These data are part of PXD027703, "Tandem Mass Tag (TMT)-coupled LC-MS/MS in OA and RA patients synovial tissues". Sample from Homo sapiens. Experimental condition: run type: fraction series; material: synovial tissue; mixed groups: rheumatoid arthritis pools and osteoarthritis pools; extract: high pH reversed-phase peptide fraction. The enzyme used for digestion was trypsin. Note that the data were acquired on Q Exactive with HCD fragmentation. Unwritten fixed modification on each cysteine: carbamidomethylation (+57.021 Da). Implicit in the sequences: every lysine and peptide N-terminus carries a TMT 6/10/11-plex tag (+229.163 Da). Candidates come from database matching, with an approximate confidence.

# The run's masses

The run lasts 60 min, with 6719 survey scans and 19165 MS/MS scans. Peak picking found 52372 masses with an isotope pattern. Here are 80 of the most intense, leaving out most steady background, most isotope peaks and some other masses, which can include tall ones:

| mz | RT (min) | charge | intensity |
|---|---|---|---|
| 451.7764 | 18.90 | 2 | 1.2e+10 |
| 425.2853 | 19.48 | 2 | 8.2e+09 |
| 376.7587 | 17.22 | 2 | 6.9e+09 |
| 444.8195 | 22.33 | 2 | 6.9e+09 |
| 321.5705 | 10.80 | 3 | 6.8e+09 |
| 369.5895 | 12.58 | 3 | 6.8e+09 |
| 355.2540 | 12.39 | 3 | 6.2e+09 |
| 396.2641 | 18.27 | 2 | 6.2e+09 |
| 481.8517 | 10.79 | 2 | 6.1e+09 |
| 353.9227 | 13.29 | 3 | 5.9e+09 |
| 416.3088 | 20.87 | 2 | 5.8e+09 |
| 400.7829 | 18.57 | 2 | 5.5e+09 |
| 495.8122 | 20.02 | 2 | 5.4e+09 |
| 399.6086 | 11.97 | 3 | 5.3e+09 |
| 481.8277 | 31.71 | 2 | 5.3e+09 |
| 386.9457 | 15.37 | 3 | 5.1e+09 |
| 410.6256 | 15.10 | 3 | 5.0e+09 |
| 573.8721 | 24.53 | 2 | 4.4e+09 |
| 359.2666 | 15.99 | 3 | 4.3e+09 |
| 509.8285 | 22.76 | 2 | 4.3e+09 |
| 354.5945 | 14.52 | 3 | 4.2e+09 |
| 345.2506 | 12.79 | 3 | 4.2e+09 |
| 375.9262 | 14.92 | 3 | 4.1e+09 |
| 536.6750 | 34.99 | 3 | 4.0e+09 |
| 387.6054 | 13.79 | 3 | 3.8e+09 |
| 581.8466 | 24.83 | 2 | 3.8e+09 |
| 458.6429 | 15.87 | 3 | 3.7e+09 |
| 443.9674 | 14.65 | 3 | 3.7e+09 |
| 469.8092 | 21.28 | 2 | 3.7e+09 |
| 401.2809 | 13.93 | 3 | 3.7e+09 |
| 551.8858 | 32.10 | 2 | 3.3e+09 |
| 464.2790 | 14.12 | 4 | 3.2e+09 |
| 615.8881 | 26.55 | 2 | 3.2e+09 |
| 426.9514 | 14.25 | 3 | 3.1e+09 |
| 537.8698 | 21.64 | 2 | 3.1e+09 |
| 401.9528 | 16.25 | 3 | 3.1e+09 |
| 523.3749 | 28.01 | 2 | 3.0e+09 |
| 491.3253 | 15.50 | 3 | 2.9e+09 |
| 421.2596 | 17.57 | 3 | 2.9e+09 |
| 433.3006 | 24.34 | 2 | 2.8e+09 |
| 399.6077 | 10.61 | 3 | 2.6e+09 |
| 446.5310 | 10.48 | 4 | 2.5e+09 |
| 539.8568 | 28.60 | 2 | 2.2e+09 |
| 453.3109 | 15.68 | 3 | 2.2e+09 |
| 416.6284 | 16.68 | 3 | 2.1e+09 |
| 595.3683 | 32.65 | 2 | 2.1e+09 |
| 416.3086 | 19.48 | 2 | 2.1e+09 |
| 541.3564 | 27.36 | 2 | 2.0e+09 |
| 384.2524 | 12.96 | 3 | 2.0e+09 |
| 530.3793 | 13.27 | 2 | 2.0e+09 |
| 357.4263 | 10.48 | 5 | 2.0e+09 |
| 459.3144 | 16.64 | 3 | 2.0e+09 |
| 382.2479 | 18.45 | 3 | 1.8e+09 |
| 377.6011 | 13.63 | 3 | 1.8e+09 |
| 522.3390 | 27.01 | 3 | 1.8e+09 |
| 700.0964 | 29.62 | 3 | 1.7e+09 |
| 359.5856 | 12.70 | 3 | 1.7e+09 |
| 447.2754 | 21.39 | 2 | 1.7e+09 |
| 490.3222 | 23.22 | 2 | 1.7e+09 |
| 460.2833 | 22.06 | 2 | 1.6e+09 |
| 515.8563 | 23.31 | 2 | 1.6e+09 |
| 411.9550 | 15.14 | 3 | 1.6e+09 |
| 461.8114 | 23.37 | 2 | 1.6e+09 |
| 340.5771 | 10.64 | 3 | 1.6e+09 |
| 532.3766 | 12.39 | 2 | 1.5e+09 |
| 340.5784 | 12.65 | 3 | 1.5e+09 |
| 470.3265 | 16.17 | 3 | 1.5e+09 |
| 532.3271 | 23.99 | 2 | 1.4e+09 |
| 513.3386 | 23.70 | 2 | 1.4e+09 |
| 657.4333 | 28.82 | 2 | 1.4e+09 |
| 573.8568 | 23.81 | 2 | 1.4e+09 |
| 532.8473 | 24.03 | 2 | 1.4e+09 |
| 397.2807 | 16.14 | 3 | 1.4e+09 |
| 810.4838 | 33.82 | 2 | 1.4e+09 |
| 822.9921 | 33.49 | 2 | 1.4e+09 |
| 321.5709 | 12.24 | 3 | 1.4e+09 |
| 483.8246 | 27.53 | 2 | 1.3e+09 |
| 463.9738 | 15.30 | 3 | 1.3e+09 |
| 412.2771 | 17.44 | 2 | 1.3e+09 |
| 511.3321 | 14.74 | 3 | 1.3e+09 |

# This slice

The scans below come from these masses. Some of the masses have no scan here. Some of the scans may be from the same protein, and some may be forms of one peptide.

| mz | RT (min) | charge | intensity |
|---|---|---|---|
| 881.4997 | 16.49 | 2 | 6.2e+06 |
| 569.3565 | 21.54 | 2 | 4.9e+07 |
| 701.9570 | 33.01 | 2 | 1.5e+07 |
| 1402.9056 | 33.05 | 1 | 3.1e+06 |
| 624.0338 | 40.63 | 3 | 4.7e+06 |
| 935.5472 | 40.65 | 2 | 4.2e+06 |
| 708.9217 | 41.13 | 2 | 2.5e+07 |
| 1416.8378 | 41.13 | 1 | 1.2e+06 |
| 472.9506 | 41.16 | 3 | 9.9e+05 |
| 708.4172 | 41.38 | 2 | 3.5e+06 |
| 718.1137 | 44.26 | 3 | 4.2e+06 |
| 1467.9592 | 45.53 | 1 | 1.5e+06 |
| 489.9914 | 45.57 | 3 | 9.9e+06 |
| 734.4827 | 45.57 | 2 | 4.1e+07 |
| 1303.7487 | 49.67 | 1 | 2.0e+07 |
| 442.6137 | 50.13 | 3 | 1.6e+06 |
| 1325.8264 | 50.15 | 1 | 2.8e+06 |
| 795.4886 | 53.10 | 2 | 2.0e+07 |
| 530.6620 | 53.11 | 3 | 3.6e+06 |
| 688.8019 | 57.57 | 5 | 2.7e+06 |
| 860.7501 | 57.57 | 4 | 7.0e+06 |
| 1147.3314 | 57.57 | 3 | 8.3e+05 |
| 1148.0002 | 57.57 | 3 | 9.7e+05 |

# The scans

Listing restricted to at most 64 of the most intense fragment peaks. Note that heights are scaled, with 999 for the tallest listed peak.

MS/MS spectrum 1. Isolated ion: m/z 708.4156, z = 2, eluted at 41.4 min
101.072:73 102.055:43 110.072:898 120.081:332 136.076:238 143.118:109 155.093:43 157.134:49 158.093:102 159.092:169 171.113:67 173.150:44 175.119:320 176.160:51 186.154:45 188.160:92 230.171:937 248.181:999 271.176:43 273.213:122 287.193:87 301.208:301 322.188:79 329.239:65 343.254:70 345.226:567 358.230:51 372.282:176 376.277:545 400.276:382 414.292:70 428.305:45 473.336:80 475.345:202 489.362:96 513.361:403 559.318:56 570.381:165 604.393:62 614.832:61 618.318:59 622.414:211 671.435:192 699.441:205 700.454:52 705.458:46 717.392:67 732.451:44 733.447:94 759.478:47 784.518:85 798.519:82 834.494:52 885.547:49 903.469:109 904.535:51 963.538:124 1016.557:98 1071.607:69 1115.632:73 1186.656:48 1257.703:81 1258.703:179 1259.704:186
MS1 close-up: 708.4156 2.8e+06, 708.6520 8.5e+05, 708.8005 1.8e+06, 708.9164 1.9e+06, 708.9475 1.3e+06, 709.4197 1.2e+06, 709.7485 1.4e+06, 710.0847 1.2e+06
Peak labels:
175.119 → y(1)
345.226 → y(3)
618.318 → y(6)
717.392 → y(7)
903.469 → y(8)
1016.557 → y(9)
1115.632 → y(10)
301.208 → b(1)
400.276 → b(2)
513.361 → b(3)
699.441 → b(4)
885.547 → b(6)
1071.607 → b(8)
158.093 → y(1)-NH3
271.176 → y(2)-NH3
273.213 → a(1)
372.282 → a(2)
159.092 → imm(W)
230.171 → tag ion
Peptide call: AVLWVSADGLR
Assignment confidence: 99%
From: Protein numb homolog (NUMB, P49757)

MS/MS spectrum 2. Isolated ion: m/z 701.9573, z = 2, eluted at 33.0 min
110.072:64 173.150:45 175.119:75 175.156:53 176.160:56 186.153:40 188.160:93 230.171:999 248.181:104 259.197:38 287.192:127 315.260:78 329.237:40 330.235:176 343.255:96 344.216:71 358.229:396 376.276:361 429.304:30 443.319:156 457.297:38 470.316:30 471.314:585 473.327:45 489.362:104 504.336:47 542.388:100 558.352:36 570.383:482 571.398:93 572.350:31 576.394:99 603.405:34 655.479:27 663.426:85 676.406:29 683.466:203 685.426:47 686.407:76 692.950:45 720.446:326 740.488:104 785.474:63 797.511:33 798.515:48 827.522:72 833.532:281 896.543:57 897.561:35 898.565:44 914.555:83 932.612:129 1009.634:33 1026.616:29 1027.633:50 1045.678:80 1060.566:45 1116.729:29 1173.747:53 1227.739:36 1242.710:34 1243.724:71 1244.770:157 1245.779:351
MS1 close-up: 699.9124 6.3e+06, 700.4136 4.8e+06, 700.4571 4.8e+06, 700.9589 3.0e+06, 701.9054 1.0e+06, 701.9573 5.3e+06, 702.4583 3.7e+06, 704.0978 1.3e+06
Peak labels:
376.276 → y(1)
489.362 → y(2)
576.394 → y(3)
663.426 → y(4)
720.446 → y(5)
833.532 → y(6)
1045.678 → y(8)
1116.729 → y(9)
287.192 → b(1)
358.229 → b(2)
471.314 → b(3)
570.383 → b(4)
683.466 → b(5)
740.488 → b(6)
827.522 → b(7)
914.555 → b(8)
1027.633 → b(9)
896.543 → b(8)-H2O
1009.634 → b(9)-H2O
259.197 → a(1)
330.235 → a(2)
443.319 → a(3)
542.388 → a(4)
692.950 → p-H2O++
230.171 → tag ion
Peptide call: GALVLGSSLK
Assignment confidence: 99%
From: Glycogenin-1 (GYG1, P46976)

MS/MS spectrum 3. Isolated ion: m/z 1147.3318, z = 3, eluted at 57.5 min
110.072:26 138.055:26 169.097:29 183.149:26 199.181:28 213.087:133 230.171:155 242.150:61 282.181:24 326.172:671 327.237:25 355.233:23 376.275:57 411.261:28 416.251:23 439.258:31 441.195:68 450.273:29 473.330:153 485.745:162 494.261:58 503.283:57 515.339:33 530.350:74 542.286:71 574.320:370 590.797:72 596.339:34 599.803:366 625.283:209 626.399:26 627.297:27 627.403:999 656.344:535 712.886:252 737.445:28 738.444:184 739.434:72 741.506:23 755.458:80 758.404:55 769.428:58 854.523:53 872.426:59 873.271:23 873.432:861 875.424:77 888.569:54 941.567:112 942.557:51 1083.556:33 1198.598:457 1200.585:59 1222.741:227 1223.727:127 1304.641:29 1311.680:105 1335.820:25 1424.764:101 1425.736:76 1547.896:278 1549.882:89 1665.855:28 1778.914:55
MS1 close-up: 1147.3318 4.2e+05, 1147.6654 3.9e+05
Peak labels:
376.275 → y(1)
473.330 → y(2)
530.350 → y(3)
627.403 → y(4)
755.458 → y(5)
854.523 → y(6)
941.567 → y(7)
1222.741 → y(10)
1335.820 → y(11)
1547.896 → y(13)
416.251 → b(1)
503.283 → b(2)
574.320 → b(3)
758.404 → b(5)
873.432 → b(6)
1198.598 → b(9)
1311.680 → b(10)
1424.764 → b(11)
942.557 → y(17)-H2O++
169.097 → AP internal
213.087 → DP internal
242.150 → IAG internal
282.181 → IPA internal
326.172 → DPL internal
355.233 → LIAG internal
439.258 → PLDI internal
441.195 → DPLD internal
494.261 → PDIPA internal
596.339 → PALSVQ internal
625.283 → PSDPLD internal
230.171 → tag ion
Peptide call: WSAPSDPLDILIAGLIPDIPALSVQPGPK via the M+1 peak
Assignment confidence: 99%
From: Leukocyte immunoglobulin-like receptor subfamily B member 5 (LILRB5, O75023)

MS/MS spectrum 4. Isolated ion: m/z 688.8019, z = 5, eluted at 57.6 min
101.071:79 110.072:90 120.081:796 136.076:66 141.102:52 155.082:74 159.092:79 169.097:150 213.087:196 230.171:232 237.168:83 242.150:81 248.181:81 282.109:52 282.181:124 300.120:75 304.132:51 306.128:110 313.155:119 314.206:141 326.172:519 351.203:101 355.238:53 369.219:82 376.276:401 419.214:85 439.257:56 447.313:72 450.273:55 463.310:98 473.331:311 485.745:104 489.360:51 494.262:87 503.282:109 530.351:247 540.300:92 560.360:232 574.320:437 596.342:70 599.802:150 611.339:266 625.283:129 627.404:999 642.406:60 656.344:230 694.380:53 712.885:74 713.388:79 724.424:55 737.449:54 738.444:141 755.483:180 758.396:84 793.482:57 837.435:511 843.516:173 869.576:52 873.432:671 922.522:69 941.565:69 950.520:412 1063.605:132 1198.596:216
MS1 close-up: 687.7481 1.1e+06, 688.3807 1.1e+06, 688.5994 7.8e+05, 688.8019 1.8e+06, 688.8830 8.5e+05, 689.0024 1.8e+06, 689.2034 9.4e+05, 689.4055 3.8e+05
Peak labels:
376.276 → y(1)
473.331 → y(2)
237.168 → y(2)++
530.351 → y(3)
627.404 → y(4)
314.206 → y(4)++
941.565 → y(7)
503.282 → b(2)
574.320 → b(3)
873.432 → b(6)
1198.596 → b(9)
242.150 → IAG internal
282.109 → PSD-H2O internal
282.181 → IPA internal
300.120 → PSD internal
326.172 → DPL internal
439.257 → PLDI internal
494.262 → PDIPA internal
596.342 → PALSVQ internal
625.283 → PSDPLD internal
101.071 → imm(Q)
159.092 → imm(W)
230.171 → tag ion
Peptide call: WSAPSDPLDILIAGLIPDIPALSVQPGPK via the M+1 peak
Assignment confidence: 90%
From: Leukocyte immunoglobulin-like receptor subfamily B member 5 (LILRB5, O75023)

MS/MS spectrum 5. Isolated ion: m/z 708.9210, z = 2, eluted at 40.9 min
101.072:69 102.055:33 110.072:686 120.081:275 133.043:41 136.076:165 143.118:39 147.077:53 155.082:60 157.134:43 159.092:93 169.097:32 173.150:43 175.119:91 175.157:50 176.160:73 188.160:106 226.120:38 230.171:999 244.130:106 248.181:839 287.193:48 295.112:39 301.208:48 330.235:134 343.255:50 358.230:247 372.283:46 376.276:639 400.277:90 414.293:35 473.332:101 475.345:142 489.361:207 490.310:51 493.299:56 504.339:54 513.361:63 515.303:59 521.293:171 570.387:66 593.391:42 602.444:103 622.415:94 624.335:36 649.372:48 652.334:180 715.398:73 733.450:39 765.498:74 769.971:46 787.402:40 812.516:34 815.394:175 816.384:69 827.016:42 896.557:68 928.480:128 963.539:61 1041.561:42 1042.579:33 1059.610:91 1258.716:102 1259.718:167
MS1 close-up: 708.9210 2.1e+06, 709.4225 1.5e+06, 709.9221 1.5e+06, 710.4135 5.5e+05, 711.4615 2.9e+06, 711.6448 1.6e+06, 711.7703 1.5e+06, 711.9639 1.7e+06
Peak labels:
376.276 → y(1)
489.361 → y(2)
602.444 → y(3)
896.557 → y(5)
1059.610 → y(6)
358.230 → b(1)
521.293 → b(2)
652.334 → b(3)
815.394 → b(4)
928.480 → b(5)
1041.561 → b(6)
1042.579 → y(6)-NH3
330.235 → a(1)
493.299 → a(2)
624.335 → a(3)
787.402 → a(4)
101.072 → imm(Q)
136.076 → imm(Y)
230.171 → tag ion
Peptide call: QYMYLLK
Assignment confidence: 99%
From: Fibrinogen beta chain (FGB, P02675)

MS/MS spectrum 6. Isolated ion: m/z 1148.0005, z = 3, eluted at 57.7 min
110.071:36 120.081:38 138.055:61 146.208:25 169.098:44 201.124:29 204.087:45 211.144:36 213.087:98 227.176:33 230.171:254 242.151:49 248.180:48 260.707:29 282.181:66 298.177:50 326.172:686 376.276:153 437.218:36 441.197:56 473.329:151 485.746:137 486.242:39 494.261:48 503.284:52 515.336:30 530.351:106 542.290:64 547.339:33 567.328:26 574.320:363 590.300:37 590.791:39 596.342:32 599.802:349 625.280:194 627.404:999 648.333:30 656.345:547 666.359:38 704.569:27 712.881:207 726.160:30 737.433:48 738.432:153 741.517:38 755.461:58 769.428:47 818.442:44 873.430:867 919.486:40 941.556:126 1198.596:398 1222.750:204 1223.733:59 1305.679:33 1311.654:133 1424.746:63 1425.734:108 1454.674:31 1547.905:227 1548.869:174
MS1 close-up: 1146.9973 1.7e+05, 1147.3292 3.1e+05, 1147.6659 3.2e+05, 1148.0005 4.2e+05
Peak labels:
376.276 → y(1)
473.329 → y(2)
530.351 → y(3)
627.404 → y(4)
755.461 → y(5)
941.556 → y(7)
1547.905 → y(13)
503.284 → b(2)
574.320 → b(3)
873.430 → b(6)
1198.596 → b(9)
738.432 → y(5)-NH3
169.098 → AP internal
201.124 → LS internal
211.144 → PL internal
213.087 → DP internal
227.176 → IL internal
242.151 → IAG internal
282.181 → IPA internal
326.172 → DPL internal
441.197 → DPLD internal
494.261 → PDIPA internal
596.342 → PALSVQ internal
625.280 → PSDPLD internal
230.171 → tag ion
Peptide call: WSAPSDPLDILIAGLIPDIPALSVQPGPK via the M+3 peak
Assignment confidence: 99%
From: Leukocyte immunoglobulin-like receptor subfamily B member 5 (LILRB5, O75023)

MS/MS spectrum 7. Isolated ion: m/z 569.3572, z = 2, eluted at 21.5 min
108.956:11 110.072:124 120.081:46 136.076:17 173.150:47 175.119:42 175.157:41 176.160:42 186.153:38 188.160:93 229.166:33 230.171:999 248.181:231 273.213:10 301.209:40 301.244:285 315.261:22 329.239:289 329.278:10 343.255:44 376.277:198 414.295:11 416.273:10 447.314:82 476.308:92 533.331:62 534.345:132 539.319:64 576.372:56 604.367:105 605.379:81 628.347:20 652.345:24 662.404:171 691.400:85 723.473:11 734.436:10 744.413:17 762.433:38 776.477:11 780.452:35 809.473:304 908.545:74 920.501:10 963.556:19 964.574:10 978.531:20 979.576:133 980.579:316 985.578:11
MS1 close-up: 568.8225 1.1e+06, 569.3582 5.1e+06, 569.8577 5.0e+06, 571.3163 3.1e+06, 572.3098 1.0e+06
Peak labels:
376.277 → y(1)
447.314 → y(2)
534.345 → y(3)
605.379 → y(4)
662.404 → y(5)
809.473 → y(6)
329.239 → b(1)
476.308 → b(2)
533.331 → b(3)
604.367 → b(4)
691.400 → b(5)
762.433 → b(6)
301.244 → a(1)
576.372 → a(4)
734.436 → a(6)
120.081 → imm(F)
230.171 → tag ion
Peptide call: VFGASAK
Assignment confidence: 99%
From: Glycogenin-1 (GYG1, P46976)

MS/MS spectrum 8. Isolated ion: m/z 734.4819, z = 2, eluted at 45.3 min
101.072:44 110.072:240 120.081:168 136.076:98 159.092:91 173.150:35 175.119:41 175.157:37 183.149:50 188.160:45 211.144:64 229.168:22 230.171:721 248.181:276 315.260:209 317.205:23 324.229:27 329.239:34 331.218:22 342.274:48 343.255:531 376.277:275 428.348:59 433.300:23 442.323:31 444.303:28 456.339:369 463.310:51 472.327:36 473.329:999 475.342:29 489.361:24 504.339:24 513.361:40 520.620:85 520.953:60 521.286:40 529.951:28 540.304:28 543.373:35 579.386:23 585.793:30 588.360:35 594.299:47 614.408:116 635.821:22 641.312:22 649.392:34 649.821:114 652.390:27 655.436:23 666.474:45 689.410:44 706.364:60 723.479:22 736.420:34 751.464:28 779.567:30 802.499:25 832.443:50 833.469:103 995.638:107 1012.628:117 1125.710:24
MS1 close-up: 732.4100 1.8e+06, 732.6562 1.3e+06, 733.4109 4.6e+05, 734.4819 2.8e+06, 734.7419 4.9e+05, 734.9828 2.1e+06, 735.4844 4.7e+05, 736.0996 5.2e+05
Peak labels:
376.277 → y(1)
473.329 → y(2)
588.360 → y(3)
689.410 → y(4)
1012.628 → y(7)
1125.710 → y(8)
343.255 → b(1)
456.339 → b(2)
666.474 → b(4)
779.567 → b(5)
995.638 → b(7)
315.260 → a(1)
428.348 → a(2)
183.149 → IP-CO internal
211.144 → IP internal
324.229 → IPL internal
540.304 → PLLTD internal
230.171 → tag ion
Peptide call: IIPLLTDPK
Assignment confidence: 99%
From: Epoxide hydrolase 1 (EPHX1, P07099)

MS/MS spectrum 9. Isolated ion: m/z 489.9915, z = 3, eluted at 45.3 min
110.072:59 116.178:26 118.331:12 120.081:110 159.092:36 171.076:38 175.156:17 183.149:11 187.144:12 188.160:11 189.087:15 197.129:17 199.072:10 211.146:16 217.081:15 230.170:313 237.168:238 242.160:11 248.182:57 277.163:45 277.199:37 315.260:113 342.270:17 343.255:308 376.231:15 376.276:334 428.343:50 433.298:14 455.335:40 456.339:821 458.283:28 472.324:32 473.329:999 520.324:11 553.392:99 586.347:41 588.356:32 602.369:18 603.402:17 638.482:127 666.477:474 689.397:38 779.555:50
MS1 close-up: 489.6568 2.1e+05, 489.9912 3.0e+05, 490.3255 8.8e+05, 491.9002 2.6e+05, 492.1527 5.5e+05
The same neutral mass as scan 8, in a different charge state and at about the same time. Shared peaks include that scan's b(1), b(2), b(4), b(5), y(1), y(2), y(3) and y(4).
Peak labels:
376.276 → y(1)
473.329 → y(2)
237.168 → y(2)++
588.356 → y(3)
689.397 → y(4)
343.255 → b(1)
456.339 → b(2)
553.392 → b(3)
666.477 → b(4)
779.555 → b(5)
315.260 → a(1)
428.343 → a(2)
638.482 → a(4)
183.149 → IP-CO internal
189.087 → TD-CO internal
199.072 → TD-H2O internal
211.146 → IP internal
217.081 → TD internal
230.170 → tag ion
Peptide call: IIPLLTDPK
Assignment confidence: 99%
From: Epoxide hydrolase 1 (EPHX1, P07099)

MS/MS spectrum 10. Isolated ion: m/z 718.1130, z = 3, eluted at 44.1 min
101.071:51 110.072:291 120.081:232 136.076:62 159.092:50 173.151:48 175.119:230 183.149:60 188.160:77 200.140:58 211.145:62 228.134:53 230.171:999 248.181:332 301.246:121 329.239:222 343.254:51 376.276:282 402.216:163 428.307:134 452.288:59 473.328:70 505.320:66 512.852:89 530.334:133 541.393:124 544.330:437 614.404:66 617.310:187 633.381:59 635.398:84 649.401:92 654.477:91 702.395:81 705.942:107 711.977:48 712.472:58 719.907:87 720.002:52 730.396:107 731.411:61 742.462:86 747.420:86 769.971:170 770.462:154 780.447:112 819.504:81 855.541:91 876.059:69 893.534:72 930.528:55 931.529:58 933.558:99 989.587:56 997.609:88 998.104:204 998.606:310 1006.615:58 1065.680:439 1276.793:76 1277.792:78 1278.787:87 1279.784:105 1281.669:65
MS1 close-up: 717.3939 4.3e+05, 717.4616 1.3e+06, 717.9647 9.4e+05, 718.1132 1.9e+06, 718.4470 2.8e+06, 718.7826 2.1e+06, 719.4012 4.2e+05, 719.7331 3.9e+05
Peak labels:
175.119 → y(1)
614.404 → y(5)
742.462 → y(6)
855.541 → y(7)
1065.680 → y(9)
711.977 → y(10)++
402.216 → b(2)
617.310 → b(4)
730.396 → b(5)
544.330 → b(6)++
649.401 → b(8)++
705.942 → b(9)++
769.971 → b(10)++
819.504 → b(11)++
876.059 → b(12)++
1279.784 → b(8)-H2O
452.288 → PILQ internal
101.071 → imm(Q)
230.171 → tag ion
Peptide call: GDTNIKPILQVINIR
Assignment confidence: 99%
From: Replication protein A 70 kDa DNA-binding subunit (RPA1, P27694)

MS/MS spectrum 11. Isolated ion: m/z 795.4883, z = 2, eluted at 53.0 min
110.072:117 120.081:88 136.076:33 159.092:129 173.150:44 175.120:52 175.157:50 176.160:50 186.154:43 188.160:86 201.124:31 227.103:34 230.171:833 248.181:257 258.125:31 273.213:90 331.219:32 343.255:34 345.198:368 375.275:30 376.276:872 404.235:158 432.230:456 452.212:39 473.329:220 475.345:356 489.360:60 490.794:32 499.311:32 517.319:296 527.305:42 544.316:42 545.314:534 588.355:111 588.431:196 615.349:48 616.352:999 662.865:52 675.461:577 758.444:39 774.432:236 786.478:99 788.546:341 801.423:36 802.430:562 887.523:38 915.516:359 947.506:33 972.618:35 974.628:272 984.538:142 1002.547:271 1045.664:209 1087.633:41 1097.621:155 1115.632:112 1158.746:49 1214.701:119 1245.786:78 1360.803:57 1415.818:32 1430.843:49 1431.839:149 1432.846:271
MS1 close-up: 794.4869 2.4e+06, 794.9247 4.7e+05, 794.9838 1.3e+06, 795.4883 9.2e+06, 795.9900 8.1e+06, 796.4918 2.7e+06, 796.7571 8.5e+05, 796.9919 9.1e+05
Peak labels:
376.276 → y(1)
475.345 → y(2)
588.431 → y(3)
675.461 → y(4)
788.546 → y(5)
974.628 → y(6)
1045.664 → y(7)
1158.746 → y(8)
1245.786 → y(9)
345.198 → b(1)
432.230 → b(2)
545.314 → b(3)
616.352 → b(4)
802.430 → b(5)
915.516 → b(6)
1002.547 → b(7)
1115.632 → b(8)
1214.701 → b(9)
527.305 → b(3)-H2O
984.538 → b(7)-H2O
1097.621 → b(8)-H2O
404.235 → a(2)
517.319 → a(3)
588.355 → a(4)
774.432 → a(5)
887.523 → a(6)
1087.633 → a(8)
786.478 → p-H2O++
201.124 → SL internal
258.125 → AW internal
159.092 → imm(W)
230.171 → tag ion
Peptide call: DSLAWLSLVK
Assignment confidence: 99%
From: Deoxyribose-phosphate aldolase (DERA, Q9Y315)

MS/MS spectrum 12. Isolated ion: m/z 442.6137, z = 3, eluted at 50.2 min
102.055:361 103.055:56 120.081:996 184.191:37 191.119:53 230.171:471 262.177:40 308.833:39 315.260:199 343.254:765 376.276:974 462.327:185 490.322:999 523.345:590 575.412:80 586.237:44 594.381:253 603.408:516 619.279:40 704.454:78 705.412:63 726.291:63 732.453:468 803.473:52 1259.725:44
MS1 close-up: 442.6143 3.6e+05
Peak labels:
376.276 → y(1)
523.345 → y(2)
262.177 → y(2)++
594.381 → y(3)
343.254 → b(1)
490.322 → b(2)
603.408 → b(3)
732.453 → b(4)
705.412 → y(4)-H2O
315.260 → a(1)
462.327 → a(2)
575.412 → a(3)
704.454 → a(4)
102.055 → imm(E)
120.081 → imm(F)
230.171 → tag ion
Peptide call: LFLEAFK
Assignment confidence: 99%
From: IgG receptor FcRn large subunit p51 (FCGRT, P55899)

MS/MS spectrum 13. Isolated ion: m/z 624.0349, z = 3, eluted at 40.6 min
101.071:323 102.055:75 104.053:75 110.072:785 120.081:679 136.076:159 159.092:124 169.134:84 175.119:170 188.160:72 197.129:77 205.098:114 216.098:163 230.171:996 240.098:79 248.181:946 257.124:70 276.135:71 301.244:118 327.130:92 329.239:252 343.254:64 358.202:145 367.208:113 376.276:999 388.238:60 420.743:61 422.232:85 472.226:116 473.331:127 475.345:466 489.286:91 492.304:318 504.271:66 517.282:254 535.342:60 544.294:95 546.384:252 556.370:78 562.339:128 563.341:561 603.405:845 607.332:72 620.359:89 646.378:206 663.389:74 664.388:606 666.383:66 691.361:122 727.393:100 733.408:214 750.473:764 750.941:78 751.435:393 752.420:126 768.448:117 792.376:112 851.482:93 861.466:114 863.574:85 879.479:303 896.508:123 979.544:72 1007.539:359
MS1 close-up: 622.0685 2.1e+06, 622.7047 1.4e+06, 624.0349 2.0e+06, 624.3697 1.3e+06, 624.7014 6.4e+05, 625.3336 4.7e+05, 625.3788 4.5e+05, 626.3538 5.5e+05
Peak labels:
376.276 → y(1)
475.345 → y(2)
546.384 → y(3)
603.405 → y(4)
750.473 → y(5)
329.239 → b(1)
492.304 → b(2)
563.341 → b(3)
664.388 → b(4)
879.479 → b(6)
1007.539 → b(7)
646.378 → b(4)-H2O
733.408 → b(5)-H2O
861.466 → b(6)-H2O
301.244 → a(1)
535.342 → a(3)
851.482 → a(6)
979.544 → a(7)
205.098 → FG internal
216.098 → SQ internal
257.124 → QQ internal
276.135 → FGA internal
517.282 → QQIF internal
101.071 → imm(Q)
120.081 → imm(F)
136.076 → imm(Y)
230.171 → tag ion
Peptide call: VYATSQQIFGAVK
Assignment confidence: 99%
From: MICOS complex subunit MIC27 (APOOL, Q6UXV4)

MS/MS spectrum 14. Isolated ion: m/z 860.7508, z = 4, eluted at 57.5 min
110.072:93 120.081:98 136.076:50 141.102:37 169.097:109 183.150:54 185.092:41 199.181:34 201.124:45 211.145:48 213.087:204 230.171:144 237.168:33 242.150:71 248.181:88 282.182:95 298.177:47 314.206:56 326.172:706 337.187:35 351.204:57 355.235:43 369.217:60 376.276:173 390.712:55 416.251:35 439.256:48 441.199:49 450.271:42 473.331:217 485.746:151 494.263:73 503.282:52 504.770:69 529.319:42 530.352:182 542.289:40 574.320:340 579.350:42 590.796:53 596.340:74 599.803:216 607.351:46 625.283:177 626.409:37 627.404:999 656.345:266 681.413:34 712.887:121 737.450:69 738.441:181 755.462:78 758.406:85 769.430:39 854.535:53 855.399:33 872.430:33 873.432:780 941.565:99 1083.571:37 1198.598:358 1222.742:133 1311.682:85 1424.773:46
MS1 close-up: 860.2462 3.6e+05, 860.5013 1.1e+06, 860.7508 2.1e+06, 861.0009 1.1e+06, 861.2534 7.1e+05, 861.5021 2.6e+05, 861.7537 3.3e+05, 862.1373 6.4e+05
Peak labels:
376.276 → y(1)
473.331 → y(2)
237.168 → y(2)++
530.352 → y(3)
627.404 → y(4)
314.206 → y(4)++
755.462 → y(5)
854.535 → y(6)
941.565 → y(7)
1222.742 → y(10)
416.251 → b(1)
503.282 → b(2)
574.320 → b(3)
758.406 → b(5)
873.432 → b(6)
1083.571 → b(8)
1198.598 → b(9)
1311.682 → b(10)
1424.773 → b(11)
738.441 → y(5)-NH3
141.102 → AP-CO internal
169.097 → AP internal
183.150 → PL-CO internal
185.092 → PS internal
201.124 → LS internal
211.145 → PL internal
213.087 → DP internal
242.150 → IAG internal
282.182 → IPA internal
326.172 → DPL internal
355.235 → LIAG internal
369.217 → PALS internal
439.256 → PLDI internal
441.199 → DPLD internal
494.263 → PDIPA internal
596.340 → PALSVQ internal
607.351 → PDIPAL internal
625.283 → PSDPLD internal
230.171 → tag ion
Peptide call: WSAPSDPLDILIAGLIPDIPALSVQPGPK via the M+1 peak
Assignment confidence: 99%
From: Leukocyte immunoglobulin-like receptor subfamily B member 5 (LILRB5, O75023)

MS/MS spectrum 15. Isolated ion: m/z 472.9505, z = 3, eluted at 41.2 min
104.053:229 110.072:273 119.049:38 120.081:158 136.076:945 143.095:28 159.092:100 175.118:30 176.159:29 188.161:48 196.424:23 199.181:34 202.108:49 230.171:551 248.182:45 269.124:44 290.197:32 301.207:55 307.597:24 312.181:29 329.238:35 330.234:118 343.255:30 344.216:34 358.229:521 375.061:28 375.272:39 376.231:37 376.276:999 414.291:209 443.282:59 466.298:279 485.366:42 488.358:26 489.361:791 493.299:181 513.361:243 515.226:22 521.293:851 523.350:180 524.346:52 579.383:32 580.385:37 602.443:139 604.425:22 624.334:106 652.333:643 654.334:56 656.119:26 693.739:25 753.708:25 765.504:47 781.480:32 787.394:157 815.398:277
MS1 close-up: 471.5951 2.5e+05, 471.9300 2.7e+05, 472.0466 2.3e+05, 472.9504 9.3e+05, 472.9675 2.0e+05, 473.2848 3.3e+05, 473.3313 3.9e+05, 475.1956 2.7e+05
Same neutral mass as scan 5, at another charge and at about the same time. Shared peaks include scan 5's b(1), b(2), b(3), b(4), y(1), y(2) and y(3).
Peak labels:
376.276 → y(1)
489.361 → y(2)
602.443 → y(3)
765.504 → y(4)
358.229 → b(1)
521.293 → b(2)
652.333 → b(3)
815.398 → b(4)
330.234 → a(1)
493.299 → a(2)
624.334 → a(3)
104.053 → imm(M)
136.076 → imm(Y)
230.171 → tag ion
Peptide call: QYMYLLK
Assignment confidence: 99%
From: Fibrinogen beta chain (FGB, P02675)

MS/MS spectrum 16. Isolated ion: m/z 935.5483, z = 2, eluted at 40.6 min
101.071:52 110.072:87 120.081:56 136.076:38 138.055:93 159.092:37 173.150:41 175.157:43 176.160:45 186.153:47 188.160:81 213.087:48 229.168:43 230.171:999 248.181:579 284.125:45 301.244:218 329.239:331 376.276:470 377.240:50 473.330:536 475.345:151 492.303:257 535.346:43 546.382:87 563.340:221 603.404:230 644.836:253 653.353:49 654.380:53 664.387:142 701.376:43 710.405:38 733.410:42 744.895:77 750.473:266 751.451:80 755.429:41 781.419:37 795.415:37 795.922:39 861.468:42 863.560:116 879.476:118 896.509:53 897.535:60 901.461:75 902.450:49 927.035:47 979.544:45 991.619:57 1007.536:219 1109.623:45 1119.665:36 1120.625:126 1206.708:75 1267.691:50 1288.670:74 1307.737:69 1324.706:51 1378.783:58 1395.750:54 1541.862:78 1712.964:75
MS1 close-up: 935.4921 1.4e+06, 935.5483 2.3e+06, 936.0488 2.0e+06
The same neutral mass as scan 13, at another charge and at about the same time. Recurring here: that scan's b(4), b(6), b(7), y(1), y(2), y(3), y(4) and y(5).
Peak labels:
376.276 → y(1)
475.345 → y(2)
546.382 → y(3)
603.404 → y(4)
750.473 → y(5)
863.560 → y(6)
991.619 → y(7)
1119.665 → y(8)
1206.708 → y(9)
654.380 → y(10)++
1378.783 → y(11)
1541.862 → y(12)
329.239 → b(1)
492.303 → b(2)
563.340 → b(3)
664.387 → b(4)
879.476 → b(6)
1007.536 → b(7)
1120.625 → b(8)
1267.691 → b(9)
1324.706 → b(10)
1395.750 → b(11)
733.410 → b(5)-H2O
861.468 → b(6)-H2O
301.244 → a(1)
535.346 → a(3)
979.544 → a(7)
927.035 → p-NH3++
101.071 → imm(Q)
120.081 → imm(F)
136.076 → imm(Y)
230.171 → tag ion
Peptide call: VYATSQQIFGAVK
Assignment confidence: 99%
From: MICOS complex subunit MIC27 (APOOL, Q6UXV4)

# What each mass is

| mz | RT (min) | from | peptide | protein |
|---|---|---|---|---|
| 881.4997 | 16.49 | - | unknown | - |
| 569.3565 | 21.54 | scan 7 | VFGASAK | GYG1 |
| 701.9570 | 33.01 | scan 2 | GALVLGSSLK | GYG1 |
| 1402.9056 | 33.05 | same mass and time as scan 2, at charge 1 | GALVLGSSLK | GYG1 |
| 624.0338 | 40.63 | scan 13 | VYATSQQIFGAVK | APOOL |
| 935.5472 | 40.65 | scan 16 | VYATSQQIFGAVK | APOOL |
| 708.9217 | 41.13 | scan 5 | QYMYLLK | FGB |
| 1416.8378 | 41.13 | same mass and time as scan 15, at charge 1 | QYMYLLK | FGB |
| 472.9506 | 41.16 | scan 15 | QYMYLLK | FGB |
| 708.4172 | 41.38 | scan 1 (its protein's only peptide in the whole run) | AVLWVSADGLR | NUMB (rests on one peptide) |
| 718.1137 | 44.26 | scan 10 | GDTNIKPILQVINIR | RPA1 |
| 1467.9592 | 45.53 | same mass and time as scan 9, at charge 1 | IIPLLTDPK | EPHX1 |
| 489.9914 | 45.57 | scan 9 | IIPLLTDPK | EPHX1 |
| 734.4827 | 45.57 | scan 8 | IIPLLTDPK | EPHX1 |
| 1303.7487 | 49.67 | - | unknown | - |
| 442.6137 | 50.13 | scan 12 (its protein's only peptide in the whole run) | LFLEAFK | FCGRT (rests on one peptide) |
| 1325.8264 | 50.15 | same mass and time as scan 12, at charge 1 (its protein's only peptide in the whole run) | LFLEAFK | FCGRT (rests on one peptide) |
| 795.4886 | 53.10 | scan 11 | DSLAWLSLVK | DERA |
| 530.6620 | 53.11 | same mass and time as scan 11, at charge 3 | DSLAWLSLVK | DERA |
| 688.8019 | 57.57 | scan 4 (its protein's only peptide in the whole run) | WSAPSDPLDILIAGLIPDIPALSVQPGPK via the M+1 peak | LILRB5 (rests on one peptide) |
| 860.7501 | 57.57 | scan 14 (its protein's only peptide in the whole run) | WSAPSDPLDILIAGLIPDIPALSVQPGPK via the M+1 peak | LILRB5 (rests on one peptide) |
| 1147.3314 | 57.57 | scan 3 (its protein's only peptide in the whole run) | WSAPSDPLDILIAGLIPDIPALSVQPGPK via the M+1 peak | LILRB5 (rests on one peptide) |
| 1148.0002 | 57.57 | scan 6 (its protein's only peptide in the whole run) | WSAPSDPLDILIAGLIPDIPALSVQPGPK via the M+3 peak | LILRB5 (rests on one peptide) |

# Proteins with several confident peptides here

- Scans 2 and 7: 2 peptides of Glycogenin-1 (GYG1, P46976). These scans cover residues 18-27 and 203-209 of its 350 residues.